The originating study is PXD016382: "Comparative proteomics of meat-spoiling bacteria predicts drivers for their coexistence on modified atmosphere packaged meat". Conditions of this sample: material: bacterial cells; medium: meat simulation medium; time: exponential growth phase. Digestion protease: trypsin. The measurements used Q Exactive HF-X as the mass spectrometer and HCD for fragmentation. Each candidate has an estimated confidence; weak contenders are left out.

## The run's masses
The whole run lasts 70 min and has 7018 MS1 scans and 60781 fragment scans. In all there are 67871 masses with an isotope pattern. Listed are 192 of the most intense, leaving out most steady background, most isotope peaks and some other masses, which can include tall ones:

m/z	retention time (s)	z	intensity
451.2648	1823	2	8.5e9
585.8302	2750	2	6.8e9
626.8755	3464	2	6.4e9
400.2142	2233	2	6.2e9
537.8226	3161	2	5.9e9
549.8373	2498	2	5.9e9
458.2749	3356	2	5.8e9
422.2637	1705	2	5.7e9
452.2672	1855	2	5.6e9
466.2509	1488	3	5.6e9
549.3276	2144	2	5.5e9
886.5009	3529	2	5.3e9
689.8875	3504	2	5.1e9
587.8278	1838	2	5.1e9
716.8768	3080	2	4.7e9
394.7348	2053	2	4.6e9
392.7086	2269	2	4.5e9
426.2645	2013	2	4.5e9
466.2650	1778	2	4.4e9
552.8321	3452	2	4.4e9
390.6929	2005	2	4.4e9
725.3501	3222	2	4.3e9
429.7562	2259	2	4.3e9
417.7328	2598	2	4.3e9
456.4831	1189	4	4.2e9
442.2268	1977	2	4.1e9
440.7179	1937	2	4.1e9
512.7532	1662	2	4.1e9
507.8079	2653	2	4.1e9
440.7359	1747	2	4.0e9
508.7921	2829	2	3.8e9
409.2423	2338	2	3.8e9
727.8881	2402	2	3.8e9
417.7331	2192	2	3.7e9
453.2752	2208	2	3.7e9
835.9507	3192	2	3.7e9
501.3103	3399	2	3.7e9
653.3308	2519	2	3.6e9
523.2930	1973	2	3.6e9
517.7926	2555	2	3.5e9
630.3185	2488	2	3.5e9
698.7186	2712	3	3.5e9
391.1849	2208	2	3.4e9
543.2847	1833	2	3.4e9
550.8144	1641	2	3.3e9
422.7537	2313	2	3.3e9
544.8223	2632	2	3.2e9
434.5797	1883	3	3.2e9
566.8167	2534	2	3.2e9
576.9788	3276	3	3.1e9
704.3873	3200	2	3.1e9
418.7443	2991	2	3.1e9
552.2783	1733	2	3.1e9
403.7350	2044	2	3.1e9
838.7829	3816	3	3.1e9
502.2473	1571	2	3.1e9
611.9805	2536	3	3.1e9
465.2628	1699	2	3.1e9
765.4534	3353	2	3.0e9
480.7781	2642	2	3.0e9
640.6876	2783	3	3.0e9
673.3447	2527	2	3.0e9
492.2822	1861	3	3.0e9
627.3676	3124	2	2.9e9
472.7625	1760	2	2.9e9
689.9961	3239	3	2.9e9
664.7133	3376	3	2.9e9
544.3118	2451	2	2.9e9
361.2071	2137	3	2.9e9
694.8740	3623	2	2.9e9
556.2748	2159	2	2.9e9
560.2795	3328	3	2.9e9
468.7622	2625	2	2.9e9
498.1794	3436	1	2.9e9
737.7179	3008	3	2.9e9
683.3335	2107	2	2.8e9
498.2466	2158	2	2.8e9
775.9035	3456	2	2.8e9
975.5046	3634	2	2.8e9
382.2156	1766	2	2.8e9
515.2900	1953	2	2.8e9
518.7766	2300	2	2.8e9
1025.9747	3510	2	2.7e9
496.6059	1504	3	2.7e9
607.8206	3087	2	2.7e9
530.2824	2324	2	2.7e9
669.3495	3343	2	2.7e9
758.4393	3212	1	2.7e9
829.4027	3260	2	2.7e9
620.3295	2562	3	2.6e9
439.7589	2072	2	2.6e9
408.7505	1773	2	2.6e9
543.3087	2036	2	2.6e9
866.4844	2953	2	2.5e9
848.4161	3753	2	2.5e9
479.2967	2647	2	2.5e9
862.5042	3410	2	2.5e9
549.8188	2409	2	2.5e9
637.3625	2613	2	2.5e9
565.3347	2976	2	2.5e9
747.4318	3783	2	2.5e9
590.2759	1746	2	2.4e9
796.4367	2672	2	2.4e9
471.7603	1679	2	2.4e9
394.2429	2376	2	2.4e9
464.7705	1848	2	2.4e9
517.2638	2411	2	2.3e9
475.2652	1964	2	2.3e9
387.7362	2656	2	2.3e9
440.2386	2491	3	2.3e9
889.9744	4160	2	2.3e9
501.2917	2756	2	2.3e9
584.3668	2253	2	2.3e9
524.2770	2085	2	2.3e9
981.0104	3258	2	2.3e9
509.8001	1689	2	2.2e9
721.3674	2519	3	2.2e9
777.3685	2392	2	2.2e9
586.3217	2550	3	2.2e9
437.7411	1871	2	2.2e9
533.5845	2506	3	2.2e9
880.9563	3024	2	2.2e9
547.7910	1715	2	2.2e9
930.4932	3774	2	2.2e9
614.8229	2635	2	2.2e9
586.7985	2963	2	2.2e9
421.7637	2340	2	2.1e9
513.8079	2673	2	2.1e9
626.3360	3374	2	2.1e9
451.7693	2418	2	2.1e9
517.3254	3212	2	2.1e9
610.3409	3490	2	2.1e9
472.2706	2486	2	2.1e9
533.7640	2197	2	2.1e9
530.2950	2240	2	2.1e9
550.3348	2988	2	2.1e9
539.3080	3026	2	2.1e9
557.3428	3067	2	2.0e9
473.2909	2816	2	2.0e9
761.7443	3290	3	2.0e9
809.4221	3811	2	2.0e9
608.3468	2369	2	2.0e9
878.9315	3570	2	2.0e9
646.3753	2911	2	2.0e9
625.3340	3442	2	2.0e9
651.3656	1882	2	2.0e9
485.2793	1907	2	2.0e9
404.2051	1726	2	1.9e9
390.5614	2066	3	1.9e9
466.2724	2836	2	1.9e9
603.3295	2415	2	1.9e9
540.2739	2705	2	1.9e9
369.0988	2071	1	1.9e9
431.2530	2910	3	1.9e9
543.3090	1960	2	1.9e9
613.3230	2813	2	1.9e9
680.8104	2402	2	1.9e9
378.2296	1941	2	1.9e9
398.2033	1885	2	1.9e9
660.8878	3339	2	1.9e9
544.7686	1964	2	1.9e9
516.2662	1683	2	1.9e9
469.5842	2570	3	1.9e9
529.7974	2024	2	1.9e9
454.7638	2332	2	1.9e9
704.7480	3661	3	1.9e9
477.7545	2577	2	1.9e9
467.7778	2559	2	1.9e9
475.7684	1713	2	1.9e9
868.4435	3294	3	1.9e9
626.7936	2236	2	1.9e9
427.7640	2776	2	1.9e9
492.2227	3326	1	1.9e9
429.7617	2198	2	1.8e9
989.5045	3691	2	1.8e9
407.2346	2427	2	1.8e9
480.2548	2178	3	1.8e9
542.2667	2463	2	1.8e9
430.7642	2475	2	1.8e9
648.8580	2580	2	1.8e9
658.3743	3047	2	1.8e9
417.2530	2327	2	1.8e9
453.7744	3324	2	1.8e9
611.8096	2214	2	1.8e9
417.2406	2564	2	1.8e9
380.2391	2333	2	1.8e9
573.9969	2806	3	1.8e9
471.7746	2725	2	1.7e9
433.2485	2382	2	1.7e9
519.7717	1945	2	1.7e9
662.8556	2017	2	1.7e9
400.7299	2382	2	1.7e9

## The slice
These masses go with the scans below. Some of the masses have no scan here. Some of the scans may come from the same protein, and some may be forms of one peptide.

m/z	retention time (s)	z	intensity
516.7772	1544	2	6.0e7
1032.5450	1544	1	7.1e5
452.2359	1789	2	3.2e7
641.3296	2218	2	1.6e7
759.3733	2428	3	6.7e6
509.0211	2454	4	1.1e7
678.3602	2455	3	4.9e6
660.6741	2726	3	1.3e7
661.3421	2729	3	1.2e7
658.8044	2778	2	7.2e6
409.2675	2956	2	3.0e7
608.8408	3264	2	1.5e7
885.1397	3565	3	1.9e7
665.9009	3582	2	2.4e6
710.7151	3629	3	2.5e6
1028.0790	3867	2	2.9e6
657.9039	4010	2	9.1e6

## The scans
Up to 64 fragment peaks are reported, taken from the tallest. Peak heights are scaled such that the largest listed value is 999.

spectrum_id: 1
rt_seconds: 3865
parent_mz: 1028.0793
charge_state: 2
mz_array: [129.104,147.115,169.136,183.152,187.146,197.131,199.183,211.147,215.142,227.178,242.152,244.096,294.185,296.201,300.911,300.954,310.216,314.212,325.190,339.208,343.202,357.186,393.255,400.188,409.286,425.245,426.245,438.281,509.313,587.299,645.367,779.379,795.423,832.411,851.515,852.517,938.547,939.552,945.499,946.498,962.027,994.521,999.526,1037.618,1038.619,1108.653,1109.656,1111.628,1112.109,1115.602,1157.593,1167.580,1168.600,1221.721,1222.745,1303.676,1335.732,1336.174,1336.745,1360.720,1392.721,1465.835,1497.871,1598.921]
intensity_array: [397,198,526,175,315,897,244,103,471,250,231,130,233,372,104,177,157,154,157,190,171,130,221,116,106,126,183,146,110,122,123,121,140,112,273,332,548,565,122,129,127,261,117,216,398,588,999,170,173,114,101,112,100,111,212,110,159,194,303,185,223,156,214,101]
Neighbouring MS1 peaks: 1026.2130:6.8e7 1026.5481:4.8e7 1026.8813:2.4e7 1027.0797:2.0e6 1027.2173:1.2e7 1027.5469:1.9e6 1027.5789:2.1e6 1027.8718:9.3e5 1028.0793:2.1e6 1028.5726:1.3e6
Best candidate: LLSSSTENIAVSPFTIVFK isolated at M+2
Assignment confidence: 0.99
Could also be: none found
From: Amino acid permease (KII88_08615, A0AB35G1A6)
Fragment assignments: 147.115: y(1) | 294.185: y(2) | 393.255: y(3) | 851.515: y(7) | 938.547: y(8) | 1037.618: y(9) | 1108.653: y(10) | 227.178: b(2) | 314.212: b(3) | 832.411: b(8) | 945.499: b(9) | 1115.602: b(11) | 129.104: y(1)-H2O | 962.027: y(18)-NH3^2 | 296.201: b(3)-H2O | 199.183: a(2) | 852.517: y(7) iso1 | 939.552: y(8) iso1 | 946.498: b(9) iso1 | 1038.619: y(9) iso1 | 1109.656: y(10) iso1

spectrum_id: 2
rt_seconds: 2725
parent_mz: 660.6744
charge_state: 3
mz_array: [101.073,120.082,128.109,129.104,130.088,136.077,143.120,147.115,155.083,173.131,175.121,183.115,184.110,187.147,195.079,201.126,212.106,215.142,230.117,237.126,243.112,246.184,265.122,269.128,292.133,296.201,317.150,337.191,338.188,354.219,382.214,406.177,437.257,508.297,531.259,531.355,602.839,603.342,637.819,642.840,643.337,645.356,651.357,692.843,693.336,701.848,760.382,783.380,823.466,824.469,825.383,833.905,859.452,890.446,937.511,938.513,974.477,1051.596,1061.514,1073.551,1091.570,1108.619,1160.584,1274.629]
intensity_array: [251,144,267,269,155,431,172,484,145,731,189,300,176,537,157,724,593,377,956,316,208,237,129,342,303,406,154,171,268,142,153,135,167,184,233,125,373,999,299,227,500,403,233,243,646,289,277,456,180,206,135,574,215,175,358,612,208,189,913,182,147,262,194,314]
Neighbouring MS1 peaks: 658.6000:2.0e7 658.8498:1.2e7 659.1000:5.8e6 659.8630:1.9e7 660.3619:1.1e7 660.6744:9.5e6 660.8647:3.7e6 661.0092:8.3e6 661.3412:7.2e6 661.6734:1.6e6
Best candidate: VTITYQNVSDVDHAVYR
Assignment confidence: 0.99
Could also be: none found
From: DUF2207 domain-containing protein (KII88_09395, A0AB35G2D5)
Fragment assignments: 175.121: y(1) | 338.188: y(2) | 437.257: y(3) | 508.297: y(4) | 645.356: y(5) | 760.382: y(6) | 859.452: y(7) | 974.477: y(8) | 1061.514: y(9) | 531.259: y(9)^2 | 1160.584: y(10) | 1274.629: y(11) | 637.819: y(11)^2 | 701.848: y(12)^2 | 783.380: y(13)^2 | 833.905: y(14)^2 | 890.446: y(15)^2 | 201.126: b(2) | 692.843: y(12)-H2O^2 | 693.336: y(12)-NH3^2 | 183.115: b(2)-H2O | 296.201: b(3)-H2O | 173.131: a(2) | 187.147: internal TI-CO | 215.142: internal TI | 237.126: internal TY-CO | 243.112: internal QN | 265.122: internal TY | 292.133: internal YQ | 406.177: internal YQN | 101.073: imm(Q) | 136.077: imm(Y)
Likely co-fragmented peptide: NPGINYETALVK/2 at m/z 659.86, with 147.115: y(1) | 212.106: b(2) | 246.184: y(2) | 269.128: b(3) | 382.214: b(4) | 531.355: y(5) | 823.466: y(7) | 937.511: y(8)

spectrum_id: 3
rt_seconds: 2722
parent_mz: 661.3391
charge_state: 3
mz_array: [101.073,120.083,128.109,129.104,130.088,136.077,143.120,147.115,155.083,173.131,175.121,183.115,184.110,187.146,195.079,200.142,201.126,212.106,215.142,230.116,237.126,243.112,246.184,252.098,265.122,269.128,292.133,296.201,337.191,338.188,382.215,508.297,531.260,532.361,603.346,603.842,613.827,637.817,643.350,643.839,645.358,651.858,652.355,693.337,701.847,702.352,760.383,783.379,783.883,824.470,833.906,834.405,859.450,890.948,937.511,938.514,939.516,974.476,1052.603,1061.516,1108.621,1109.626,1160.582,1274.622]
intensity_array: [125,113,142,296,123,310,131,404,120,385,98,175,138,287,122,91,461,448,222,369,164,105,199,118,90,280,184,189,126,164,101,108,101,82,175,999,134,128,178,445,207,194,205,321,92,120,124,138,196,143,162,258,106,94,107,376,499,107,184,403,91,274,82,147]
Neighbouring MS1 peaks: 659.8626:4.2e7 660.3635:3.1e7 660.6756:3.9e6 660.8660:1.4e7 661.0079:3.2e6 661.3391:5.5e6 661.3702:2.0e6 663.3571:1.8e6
Best candidate: VTITYQNVSDVDHAVYR isolated at M+2
Assignment confidence: 0.98
Could also be: none found
From: DUF2207 domain-containing protein (KII88_09395, A0AB35G2D5)
Fragment assignments: 175.121: y(1) | 338.188: y(2) | 508.297: y(4) | 645.358: y(5) | 760.383: y(6) | 859.450: y(7) | 974.476: y(8) | 1061.516: y(9) | 531.260: y(9)^2 | 1160.582: y(10) | 1274.622: y(11) | 637.817: y(11)^2 | 701.847: y(12)^2 | 783.379: y(13)^2 | 833.906: y(14)^2 | 201.126: b(2) | 693.337: y(12)-NH3^2 | 183.115: b(2)-H2O | 296.201: b(3)-H2O | 173.131: a(2) | 101.073: imm(Q) | 136.077: imm(Y) | 702.352: y(12)^2 iso1 | 783.883: y(13)^2 iso1 | 834.405: y(14)^2 iso1

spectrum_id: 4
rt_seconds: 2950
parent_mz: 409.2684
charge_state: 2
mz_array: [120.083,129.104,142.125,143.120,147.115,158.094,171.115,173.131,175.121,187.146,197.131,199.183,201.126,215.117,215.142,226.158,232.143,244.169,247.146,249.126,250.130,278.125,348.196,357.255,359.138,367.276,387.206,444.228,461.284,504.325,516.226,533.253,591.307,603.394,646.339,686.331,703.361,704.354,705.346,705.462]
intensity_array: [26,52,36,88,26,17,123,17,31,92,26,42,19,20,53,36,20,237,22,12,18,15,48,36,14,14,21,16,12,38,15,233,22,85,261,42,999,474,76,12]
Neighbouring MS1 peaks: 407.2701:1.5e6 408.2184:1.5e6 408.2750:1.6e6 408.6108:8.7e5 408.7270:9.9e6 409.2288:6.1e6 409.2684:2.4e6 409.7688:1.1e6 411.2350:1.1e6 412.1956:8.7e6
Best candidate: ITVFLPK
Assignment confidence: 0.99
Could also be: none found
From: a variant or close relative of DUF2207 domain-containing protein (KII88_09395, A0AB35G2D5)
Fragment assignments: 147.115: y(1) | 244.169: y(2) | 357.255: y(3) | 504.325: y(4) | 603.394: y(5) | 215.142: b(2) | 461.284: b(4) | 129.104: y(1)-H2O | 226.158: y(2)-H2O | 197.131: b(2)-H2O | 187.146: a(2) | 120.083: imm(F)

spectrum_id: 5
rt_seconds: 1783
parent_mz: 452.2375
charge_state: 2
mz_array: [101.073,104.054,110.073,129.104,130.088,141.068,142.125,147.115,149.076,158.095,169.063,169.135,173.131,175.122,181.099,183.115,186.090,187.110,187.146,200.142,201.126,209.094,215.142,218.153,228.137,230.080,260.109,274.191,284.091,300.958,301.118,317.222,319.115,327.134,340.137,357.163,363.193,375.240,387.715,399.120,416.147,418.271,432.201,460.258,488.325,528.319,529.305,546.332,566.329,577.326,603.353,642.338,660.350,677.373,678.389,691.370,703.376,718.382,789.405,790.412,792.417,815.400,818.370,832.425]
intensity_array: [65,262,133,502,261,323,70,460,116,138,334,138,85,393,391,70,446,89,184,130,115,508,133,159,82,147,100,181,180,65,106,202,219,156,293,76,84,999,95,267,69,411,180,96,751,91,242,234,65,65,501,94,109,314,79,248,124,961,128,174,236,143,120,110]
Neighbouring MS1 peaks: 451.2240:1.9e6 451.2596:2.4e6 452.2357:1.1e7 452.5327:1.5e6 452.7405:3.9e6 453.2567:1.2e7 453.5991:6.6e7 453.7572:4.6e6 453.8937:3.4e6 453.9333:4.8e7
Best candidate: ANDDITVR
Assignment confidence: 0.99
Could also be: none found
From: DUF2207 domain-containing protein (KII88_09395, A0AB35G2D5)
Fragment assignments: 175.122: y(1) | 274.191: y(2) | 375.240: y(3) | 488.325: y(4) | 603.353: y(5) | 718.382: y(6) | 832.425: y(7) | 186.090: b(2) | 301.118: b(3) | 416.147: b(4) | 815.400: y(7)-NH3 | 169.063: b(2)-NH3 | 284.091: b(3)-NH3 | 399.120: b(4)-NH3 | 158.095: a(2)

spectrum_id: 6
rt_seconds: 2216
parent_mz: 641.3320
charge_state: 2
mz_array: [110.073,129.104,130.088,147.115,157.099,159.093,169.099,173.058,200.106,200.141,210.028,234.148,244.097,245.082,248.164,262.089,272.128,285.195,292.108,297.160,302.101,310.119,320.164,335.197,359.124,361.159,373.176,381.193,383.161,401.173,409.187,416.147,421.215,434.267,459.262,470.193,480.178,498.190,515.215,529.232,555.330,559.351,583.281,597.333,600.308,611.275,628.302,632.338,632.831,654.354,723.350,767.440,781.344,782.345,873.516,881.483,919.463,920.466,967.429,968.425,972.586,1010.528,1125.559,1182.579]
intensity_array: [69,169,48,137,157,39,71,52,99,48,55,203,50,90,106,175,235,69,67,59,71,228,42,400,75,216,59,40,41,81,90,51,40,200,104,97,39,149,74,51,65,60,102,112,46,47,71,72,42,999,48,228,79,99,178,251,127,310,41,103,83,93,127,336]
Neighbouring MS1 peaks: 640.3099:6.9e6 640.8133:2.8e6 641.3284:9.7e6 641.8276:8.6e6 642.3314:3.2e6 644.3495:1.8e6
Best candidate: VGDENIGYVTSK
Assignment confidence: 0.90
Could also be: none found
From: DUF2207 domain-containing protein (KII88_09395, A0AB35G2D5)
Fragment assignments: 147.115: y(1) | 234.148: y(2) | 335.197: y(3) | 434.267: y(4) | 597.333: y(5) | 654.354: y(6) | 767.440: y(7) | 881.483: y(8) | 1010.528: y(9) | 1125.559: y(10) | 1182.579: y(11) | 157.099: b(2) | 272.128: b(3) | 401.173: b(4) | 515.215: b(5) | 628.302: b(6) | 130.088: y(1)-NH3 | 583.281: y(11)-NH3^2 | 383.161: b(4)-H2O | 498.190: b(5)-NH3 | 611.275: b(6)-NH3 | 129.104: a(2) | 373.176: a(4) | 600.308: a(6) | 173.058: internal GD | 244.097: internal EN | 245.082: internal DE | 302.101: internal GDE | 320.164: internal GYV | 359.124: internal DEN | 416.147: internal GDEN | 421.215: internal GYVT

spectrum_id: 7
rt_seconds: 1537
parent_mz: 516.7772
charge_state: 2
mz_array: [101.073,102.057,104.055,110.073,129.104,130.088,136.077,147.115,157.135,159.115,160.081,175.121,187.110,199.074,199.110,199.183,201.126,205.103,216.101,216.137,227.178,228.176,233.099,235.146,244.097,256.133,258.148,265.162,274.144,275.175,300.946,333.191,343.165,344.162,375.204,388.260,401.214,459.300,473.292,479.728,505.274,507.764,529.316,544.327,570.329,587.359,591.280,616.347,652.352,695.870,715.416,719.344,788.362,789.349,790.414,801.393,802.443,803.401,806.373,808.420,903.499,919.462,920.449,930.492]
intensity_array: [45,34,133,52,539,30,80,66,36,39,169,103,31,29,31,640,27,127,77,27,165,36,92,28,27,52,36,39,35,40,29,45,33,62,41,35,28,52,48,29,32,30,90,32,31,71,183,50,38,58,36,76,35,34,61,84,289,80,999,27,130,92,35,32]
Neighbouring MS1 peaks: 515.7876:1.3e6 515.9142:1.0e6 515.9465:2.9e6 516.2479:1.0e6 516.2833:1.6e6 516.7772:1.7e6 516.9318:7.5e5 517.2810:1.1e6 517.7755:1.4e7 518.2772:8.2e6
Best candidate: IISQSEAER
Assignment confidence: 0.99
Could also be: none found
From: DUF2207 domain-containing protein (KII88_09395, A0AB35G2D5)
Fragment assignments: 175.121: y(1) | 375.204: y(3) | 591.280: y(5) | 719.344: y(6) | 806.373: y(7) | 919.462: y(8) | 227.178: b(2) | 788.362: y(7)-H2O | 789.349: y(7)-NH3 | 199.183: a(2) | 201.126: internal IS | 216.101: internal SQ | 101.073: imm(Q) | 102.057: imm(E)

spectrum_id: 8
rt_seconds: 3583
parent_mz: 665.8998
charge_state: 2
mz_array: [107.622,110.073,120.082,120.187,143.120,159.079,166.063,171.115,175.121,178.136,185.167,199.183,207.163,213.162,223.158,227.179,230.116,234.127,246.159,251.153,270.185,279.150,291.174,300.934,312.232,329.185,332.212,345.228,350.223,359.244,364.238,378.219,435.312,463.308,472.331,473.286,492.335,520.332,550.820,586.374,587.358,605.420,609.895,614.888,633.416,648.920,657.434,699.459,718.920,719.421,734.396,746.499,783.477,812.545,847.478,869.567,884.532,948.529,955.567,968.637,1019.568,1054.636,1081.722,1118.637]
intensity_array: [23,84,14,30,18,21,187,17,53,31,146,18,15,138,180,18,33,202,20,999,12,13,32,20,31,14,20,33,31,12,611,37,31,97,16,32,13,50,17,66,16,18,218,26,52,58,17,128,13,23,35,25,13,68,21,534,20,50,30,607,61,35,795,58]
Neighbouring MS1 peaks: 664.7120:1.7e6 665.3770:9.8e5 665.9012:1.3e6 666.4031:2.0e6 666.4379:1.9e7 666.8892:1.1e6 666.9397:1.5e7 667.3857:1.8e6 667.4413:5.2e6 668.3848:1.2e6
Best candidate: VIVATLM[+15.9949]DLIAR
Assignment confidence: 0.90
Could also be: none found
From: DUF2207 domain-containing protein (KII88_09395, A0AB35G2D5)
Fragment assignments: 175.121: y(1) | 246.159: y(2) | 359.244: y(3) | 472.331: y(4) | 587.358: y(5) | 734.396: y(6) | 847.478: y(7) | 948.529: y(8) | 1019.568: y(9) | 1118.637: y(10) | 213.162: b(2) | 312.232: b(3) | 783.477: y(7)-CH4SO | 884.532: y(8)-CH4SO | 955.567: y(9)-CH4SO | 1054.636: y(10)-CH4SO | 550.820: y(10)-H2O^2 | 185.167: a(2)
Likely co-fragmented peptide: LHLVGILLQGLR/2 at m/z 666.44, with 251.153: b(2) | 345.228: y(3) | 364.238: b(3) | 463.308: b(4) | 473.286: y(4) | 520.332: b(5) | 586.374: y(5) | 633.416: b(6) | 699.459: y(6) | 746.499: b(7) | 812.545: y(7) | 869.567: y(8) | 968.637: y(9) | 1081.722: y(10)

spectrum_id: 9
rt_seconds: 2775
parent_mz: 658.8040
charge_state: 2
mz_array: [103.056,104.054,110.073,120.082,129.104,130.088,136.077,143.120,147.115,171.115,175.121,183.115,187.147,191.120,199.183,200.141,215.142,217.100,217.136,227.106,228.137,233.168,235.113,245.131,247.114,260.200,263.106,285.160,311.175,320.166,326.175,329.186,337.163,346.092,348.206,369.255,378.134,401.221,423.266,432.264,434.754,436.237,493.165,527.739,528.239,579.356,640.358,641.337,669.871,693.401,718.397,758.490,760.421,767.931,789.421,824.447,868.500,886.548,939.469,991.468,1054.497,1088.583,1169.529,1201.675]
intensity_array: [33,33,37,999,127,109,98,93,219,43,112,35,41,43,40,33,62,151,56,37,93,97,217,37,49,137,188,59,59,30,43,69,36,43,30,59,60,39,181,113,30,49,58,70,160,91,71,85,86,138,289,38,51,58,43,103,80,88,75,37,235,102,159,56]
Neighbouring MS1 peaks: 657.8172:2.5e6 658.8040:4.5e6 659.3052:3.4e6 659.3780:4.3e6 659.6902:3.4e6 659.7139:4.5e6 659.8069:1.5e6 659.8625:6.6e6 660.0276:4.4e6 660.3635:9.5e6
Best candidate: FDDDMNGVYLK
Assignment confidence: 0.99
Could also be: none found
From: DUF2207 domain-containing protein (KII88_09395, A0AB35G2D5)
Fragment assignments: 147.115: y(1) | 260.200: y(2) | 423.266: y(3) | 579.356: y(5) | 693.401: y(6) | 824.447: y(7) | 939.469: y(8) | 1054.497: y(9) | 1169.529: y(10) | 263.106: b(2) | 378.134: b(3) | 493.165: b(4) | 129.104: y(1)-H2O | 130.088: y(1)-NH3 | 235.113: a(2) | 320.166: internal GVY | 346.092: internal DDD | 104.054: imm(M) | 120.082: imm(F) | 136.077: imm(Y)

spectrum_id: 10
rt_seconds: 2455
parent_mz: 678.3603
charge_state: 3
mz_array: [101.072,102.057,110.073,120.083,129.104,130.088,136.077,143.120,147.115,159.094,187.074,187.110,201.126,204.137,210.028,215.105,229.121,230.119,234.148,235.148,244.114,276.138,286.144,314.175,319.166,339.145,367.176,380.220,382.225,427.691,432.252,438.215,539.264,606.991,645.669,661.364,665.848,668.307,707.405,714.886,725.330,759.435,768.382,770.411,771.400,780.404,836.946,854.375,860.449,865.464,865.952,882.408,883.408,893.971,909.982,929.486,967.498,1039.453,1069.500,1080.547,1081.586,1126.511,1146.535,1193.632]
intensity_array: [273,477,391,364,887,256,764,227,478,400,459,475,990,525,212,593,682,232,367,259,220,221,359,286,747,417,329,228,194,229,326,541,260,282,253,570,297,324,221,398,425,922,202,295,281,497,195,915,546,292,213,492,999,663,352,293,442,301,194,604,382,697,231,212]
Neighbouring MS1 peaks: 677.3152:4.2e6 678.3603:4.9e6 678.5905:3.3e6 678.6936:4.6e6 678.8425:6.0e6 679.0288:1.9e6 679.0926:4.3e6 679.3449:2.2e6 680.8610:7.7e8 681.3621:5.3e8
Best candidate: VDVYQHEFQKPESLVSK
Assignment confidence: 0.99
Could also be: none found
From: DUF2207 domain-containing protein (KII88_09395, A0AB35G2D5)
Fragment assignments: 147.115: y(1) | 234.148: y(2) | 759.435: y(7) | 380.220: y(7)^2 | 714.886: y(12)^2 | 860.449: y(14)^2 | 909.982: y(15)^2 | 606.991: y(15)^3 | 967.498: y(16)^2 | 215.105: b(2) | 314.175: b(3) | 1146.535: b(9) | 129.104: y(1)-H2O | 130.088: y(1)-NH3 | 770.411: y(13)-NH3^2 | 725.330: b(6)-NH3 | 854.375: b(7)-NH3 | 427.691: b(7)-NH3^2 | 187.110: a(2) | 101.072: imm(Q) | 102.057: imm(E) | 110.073: imm(H) | 120.083: imm(F) | 136.077: imm(Y)

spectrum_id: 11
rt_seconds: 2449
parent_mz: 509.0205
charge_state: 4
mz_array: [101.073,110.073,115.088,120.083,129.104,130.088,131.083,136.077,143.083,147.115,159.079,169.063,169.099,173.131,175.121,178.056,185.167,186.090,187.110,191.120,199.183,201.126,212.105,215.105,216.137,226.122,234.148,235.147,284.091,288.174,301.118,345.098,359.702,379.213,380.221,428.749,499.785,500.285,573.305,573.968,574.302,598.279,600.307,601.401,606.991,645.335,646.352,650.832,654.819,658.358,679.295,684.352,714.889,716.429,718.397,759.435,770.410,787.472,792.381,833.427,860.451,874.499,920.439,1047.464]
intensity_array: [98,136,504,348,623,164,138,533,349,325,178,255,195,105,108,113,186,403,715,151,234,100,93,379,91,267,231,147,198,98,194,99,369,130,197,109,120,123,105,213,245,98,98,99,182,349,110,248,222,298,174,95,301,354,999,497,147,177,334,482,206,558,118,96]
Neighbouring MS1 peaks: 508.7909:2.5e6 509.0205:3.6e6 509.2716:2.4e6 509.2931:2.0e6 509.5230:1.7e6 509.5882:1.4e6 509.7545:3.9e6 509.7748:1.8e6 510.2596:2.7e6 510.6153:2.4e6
Same neutral mass as scan 10, in a different charge state and at about the same time. Shared peaks include scan 10's b(2), y(1), y(2), y(7), y(7)^2, y(12)^2, y(14)^2 and y(15)^3.
Best candidate: VDVYQHEFQKPESLVSK
Assignment confidence: 0.99
Could also be: none found
From: DUF2207 domain-containing protein (KII88_09395, A0AB35G2D5)
Fragment assignments: 147.115: y(1) | 234.148: y(2) | 759.435: y(7) | 380.221: y(7)^2 | 646.352: y(11)^2 | 714.889: y(12)^2 | 860.451: y(14)^2 | 573.968: y(14)^3 | 606.991: y(15)^3 | 645.335: y(16)^3 | 215.105: b(2) | 129.104: y(1)-H2O | 130.088: y(1)-NH3 | 216.137: y(2)-H2O | 499.785: y(9)-NH3^2 | 770.410: y(13)-NH3^2 | 187.110: a(2) | 101.073: imm(Q) | 110.073: imm(H) | 120.083: imm(F) | 136.077: imm(Y) | 500.285: y(9)-NH3^2 iso1 | 574.302: y(14)^3 iso1
Likely co-fragmented peptide: AASADVEIIK/2 at m/z 508.79, with 143.083: b(2) | 601.401: y(5) | 716.429: y(6) | 787.472: y(7) | 874.499: y(8)

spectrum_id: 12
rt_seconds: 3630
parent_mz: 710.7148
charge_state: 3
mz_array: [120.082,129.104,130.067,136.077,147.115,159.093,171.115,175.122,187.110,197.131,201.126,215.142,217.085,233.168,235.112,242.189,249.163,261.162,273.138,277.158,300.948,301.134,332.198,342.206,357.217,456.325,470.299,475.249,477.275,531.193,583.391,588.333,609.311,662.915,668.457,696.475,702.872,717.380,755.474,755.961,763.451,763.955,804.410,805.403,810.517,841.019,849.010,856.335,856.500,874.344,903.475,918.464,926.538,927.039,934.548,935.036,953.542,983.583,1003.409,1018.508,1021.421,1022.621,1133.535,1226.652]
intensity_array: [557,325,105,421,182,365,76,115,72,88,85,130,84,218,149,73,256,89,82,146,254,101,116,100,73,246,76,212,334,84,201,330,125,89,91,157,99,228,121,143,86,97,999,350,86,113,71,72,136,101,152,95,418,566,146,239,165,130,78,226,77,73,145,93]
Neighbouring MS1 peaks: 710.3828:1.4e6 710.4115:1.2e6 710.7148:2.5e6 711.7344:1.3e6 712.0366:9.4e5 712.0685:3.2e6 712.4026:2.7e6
Best candidate: LKDLIINWDDVSELNWR isolated at M+1
Assignment confidence: 0.99
Could also be: none found
From: DUF2207 domain-containing protein (KII88_09395, A0AB35G2D5)
Fragment assignments: 175.122: y(1) | 475.249: y(3) | 588.333: y(4) | 717.380: y(5) | 804.410: y(6) | 903.475: y(7) | 1018.508: y(8) | 1133.535: y(9) | 242.189: b(2) | 357.217: b(3) | 470.299: b(4) | 583.391: b(5) | 696.475: b(6) | 810.517: b(7) | 1226.652: b(10) | 342.206: internal DLI | 531.193: internal NWDD | 159.093: imm(W)

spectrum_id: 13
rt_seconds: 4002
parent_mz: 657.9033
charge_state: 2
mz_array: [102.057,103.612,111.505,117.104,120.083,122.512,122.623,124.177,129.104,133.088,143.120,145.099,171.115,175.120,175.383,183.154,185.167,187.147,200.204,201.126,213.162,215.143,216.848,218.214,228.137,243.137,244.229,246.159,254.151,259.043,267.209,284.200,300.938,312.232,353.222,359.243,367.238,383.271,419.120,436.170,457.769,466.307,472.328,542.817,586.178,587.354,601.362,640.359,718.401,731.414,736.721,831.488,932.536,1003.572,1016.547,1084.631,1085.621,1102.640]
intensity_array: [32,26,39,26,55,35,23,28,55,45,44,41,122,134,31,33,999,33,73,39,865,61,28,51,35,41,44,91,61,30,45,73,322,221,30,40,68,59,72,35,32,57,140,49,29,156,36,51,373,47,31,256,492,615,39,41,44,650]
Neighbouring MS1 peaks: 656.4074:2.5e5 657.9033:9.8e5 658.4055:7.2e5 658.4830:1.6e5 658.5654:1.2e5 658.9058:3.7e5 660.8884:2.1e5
Compared with scan 8, this peptide measures about 15.99 Da lighter. Recurring here: that scan's b(2), b(3), y(1), y(2), y(3), y(4) and y(5). Shifted by that mass: that scan's y(6) to 718.401, y(7) to 831.488, y(8) to 932.536, y(9) to 1003.572, y(10) to 1102.640.
Best candidate: VIVATLMDLIAR
Assignment confidence: 0.99
Could also be: none found
From: DUF2207 domain-containing protein (KII88_09395, A0AB35G2D5)
Fragment assignments: 175.120: y(1) | 246.159: y(2) | 359.243: y(3) | 472.328: y(4) | 587.354: y(5) | 718.401: y(6) | 831.488: y(7) | 932.536: y(8) | 1003.572: y(9) | 1102.640: y(10) | 213.162: b(2) | 312.232: b(3) | 383.271: b(4) | 457.769: y(8)-H2O^2 | 1084.631: y(10)-H2O | 1085.621: y(10)-NH3 | 542.817: y(10)-H2O^2 | 466.307: b(5)-H2O | 185.167: a(2) | 143.120: internal VA-CO | 171.115: internal VA | 187.147: internal TL-CO | 215.143: internal TL | 284.200: internal IVA

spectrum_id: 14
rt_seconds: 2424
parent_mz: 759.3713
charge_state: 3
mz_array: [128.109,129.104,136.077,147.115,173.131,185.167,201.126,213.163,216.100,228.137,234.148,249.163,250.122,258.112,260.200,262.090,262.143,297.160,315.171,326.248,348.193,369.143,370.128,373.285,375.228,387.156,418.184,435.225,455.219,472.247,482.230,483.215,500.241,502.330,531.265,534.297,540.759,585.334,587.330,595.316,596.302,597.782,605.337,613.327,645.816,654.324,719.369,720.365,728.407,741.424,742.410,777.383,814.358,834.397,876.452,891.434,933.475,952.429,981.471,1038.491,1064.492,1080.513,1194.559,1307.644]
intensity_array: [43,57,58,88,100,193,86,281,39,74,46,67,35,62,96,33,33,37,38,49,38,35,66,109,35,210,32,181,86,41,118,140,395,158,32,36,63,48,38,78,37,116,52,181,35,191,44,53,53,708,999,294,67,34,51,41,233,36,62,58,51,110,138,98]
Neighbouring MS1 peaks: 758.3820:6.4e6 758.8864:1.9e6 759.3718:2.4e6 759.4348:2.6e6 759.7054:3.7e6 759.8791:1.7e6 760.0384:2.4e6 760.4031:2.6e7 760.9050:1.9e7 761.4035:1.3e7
Best candidate: VTNYQQEVHITEN[+0.9840]GTADIDK
Assignment confidence: 0.90
Could also be: none found
From: a variant or close relative of DUF2207 domain-containing protein (KII88_09395, A0AB35G2D5)
Fragment assignments: 147.115: y(1) | 262.143: y(2) | 375.228: y(3) | 719.369: y(7) | 834.397: y(8) | 1064.492: y(10) | 981.471: y(17)^2 | 1038.491: y(18)^2 | 201.126: b(2) | 315.171: b(3) | 129.104: y(1)-H2O | 472.247: y(4)-H2O | 891.434: y(16)-NH3^2 | 1080.513: y(19)-NH3^2 | 297.160: b(3)-H2O | 173.131: a(2) | 136.077: imm(Y)

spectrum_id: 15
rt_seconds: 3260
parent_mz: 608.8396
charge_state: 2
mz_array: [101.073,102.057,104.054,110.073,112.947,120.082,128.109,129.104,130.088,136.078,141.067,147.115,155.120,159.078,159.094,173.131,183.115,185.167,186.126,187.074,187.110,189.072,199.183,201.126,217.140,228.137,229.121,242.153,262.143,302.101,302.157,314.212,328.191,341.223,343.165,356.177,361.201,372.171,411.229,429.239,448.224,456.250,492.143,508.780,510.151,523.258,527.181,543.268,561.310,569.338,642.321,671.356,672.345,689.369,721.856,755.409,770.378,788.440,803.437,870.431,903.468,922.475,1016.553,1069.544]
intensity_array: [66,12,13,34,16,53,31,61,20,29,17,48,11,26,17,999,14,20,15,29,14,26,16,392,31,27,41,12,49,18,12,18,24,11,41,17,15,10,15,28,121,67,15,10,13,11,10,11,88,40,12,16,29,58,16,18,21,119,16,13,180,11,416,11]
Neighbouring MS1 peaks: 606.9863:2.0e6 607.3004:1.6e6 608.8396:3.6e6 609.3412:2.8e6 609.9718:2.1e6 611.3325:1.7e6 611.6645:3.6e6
Best candidate: TVLDVQLWDK
Assignment confidence: 0.99
Could also be: none found
From: DUF2207 domain-containing protein (KII88_09395, A0AB35G2D5)
Fragment assignments: 147.115: y(1) | 262.143: y(2) | 448.224: y(3) | 561.310: y(4) | 689.369: y(5) | 788.440: y(6) | 903.468: y(7) | 1016.553: y(8) | 508.780: y(8)^2 | 201.126: b(2) | 314.212: b(3) | 429.239: b(4) | 129.104: y(1)-H2O | 130.088: y(1)-NH3 | 671.356: y(5)-H2O | 672.345: y(5)-NH3 | 183.115: b(2)-H2O | 411.229: b(4)-H2O | 173.131: a(2) | 228.137: internal VQ | 229.121: internal LD | 242.153: internal QL | 328.191: internal VLD | 341.223: internal VQL | 343.165: internal DVQ | 456.250: internal LDVQ | 101.073: imm(Q) | 159.094: imm(W)

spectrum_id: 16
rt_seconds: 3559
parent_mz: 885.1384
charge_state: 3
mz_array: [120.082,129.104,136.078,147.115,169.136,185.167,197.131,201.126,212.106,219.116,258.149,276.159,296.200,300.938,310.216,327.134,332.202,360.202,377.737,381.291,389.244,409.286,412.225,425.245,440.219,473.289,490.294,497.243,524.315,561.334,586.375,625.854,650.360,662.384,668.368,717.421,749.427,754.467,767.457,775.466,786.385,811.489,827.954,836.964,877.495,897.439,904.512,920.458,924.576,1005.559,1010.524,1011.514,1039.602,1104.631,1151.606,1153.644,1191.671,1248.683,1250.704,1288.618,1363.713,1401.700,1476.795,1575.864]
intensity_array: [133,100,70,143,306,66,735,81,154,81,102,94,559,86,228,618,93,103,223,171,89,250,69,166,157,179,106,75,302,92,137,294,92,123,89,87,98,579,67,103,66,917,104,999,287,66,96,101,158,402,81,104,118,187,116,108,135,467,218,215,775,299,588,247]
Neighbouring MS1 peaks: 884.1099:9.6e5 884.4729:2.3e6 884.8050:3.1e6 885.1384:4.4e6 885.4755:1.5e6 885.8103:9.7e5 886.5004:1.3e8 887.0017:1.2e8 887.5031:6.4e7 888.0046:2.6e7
Best candidate: SGINMGTVHIYDIPNDLGPALINAR isolated at M+2
Assignment confidence: 0.99
Could also be: none found
From: DUF2207 domain-containing protein (KII88_09395, A0AB35G2D5)
Fragment assignments: 360.202: y(3) | 473.289: y(4) | 586.375: y(5) | 754.467: y(7) | 377.737: y(7)^2 | 811.489: y(8) | 924.576: y(9) | 1039.602: y(10) | 1153.644: y(11) | 1250.704: y(12) | 625.854: y(12)^2 | 258.149: b(3) | 897.439: b(9) | 1010.524: b(10) | 1288.618: b(12) | 1401.700: b(13) | 440.219: b(9)-H2O^2 | 327.134: internal PND | 497.243: internal PNDLG | 136.078: imm(Y)

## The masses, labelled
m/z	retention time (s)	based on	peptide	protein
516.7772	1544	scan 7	IISQSEAER	DUF2207 domain-containing protein (A0AB35G2D5)
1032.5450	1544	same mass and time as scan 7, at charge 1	IISQSEAER	DUF2207 domain-containing protein (A0AB35G2D5)
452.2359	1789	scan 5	ANDDITVR	DUF2207 domain-containing protein (A0AB35G2D5)
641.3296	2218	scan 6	VGDENIGYVTSK	DUF2207 domain-containing protein (A0AB35G2D5)
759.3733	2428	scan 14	VTNYQQEVHITEN[+0.9840]GTADIDK	a variant or close relative of DUF2207 domain-containing protein (A0AB35G2D5)
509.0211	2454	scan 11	VDVYQHEFQKPESLVSK	DUF2207 domain-containing protein (A0AB35G2D5)
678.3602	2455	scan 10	VDVYQHEFQKPESLVSK	DUF2207 domain-containing protein (A0AB35G2D5)
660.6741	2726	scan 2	VTITYQNVSDVDHAVYR	DUF2207 domain-containing protein (A0AB35G2D5)
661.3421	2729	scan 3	VTITYQNVSDVDHAVYR isolated at M+2	DUF2207 domain-containing protein (A0AB35G2D5)
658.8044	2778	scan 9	FDDDMNGVYLK	DUF2207 domain-containing protein (A0AB35G2D5)
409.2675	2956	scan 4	ITVFLPK	a variant or close relative of DUF2207 domain-containing protein (A0AB35G2D5)
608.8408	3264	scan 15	TVLDVQLWDK	DUF2207 domain-containing protein (A0AB35G2D5)
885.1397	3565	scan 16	SGINMGTVHIYDIPNDLGPALINAR isolated at M+2	DUF2207 domain-containing protein (A0AB35G2D5)
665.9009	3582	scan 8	VIVATLM[+15.9949]DLIAR	DUF2207 domain-containing protein (A0AB35G2D5)
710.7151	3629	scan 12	LKDLIINWDDVSELNWR isolated at M+1	DUF2207 domain-containing protein (A0AB35G2D5)
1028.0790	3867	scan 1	LLSSSTENIAVSPFTIVFK isolated at M+2	Amino acid permease (A0AB35G1A6)
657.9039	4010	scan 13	VIVATLMDLIAR	DUF2207 domain-containing protein (A0AB35G2D5)

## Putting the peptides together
- Scans 2, 3, 4, 5, 6, 7, 8, 9, 10, 11, 12, 13, 14, 15 and 16: 12 peptides of DUF2207 domain-containing protein (KII88_09395, A0AB35G2D5) or of its close relatives.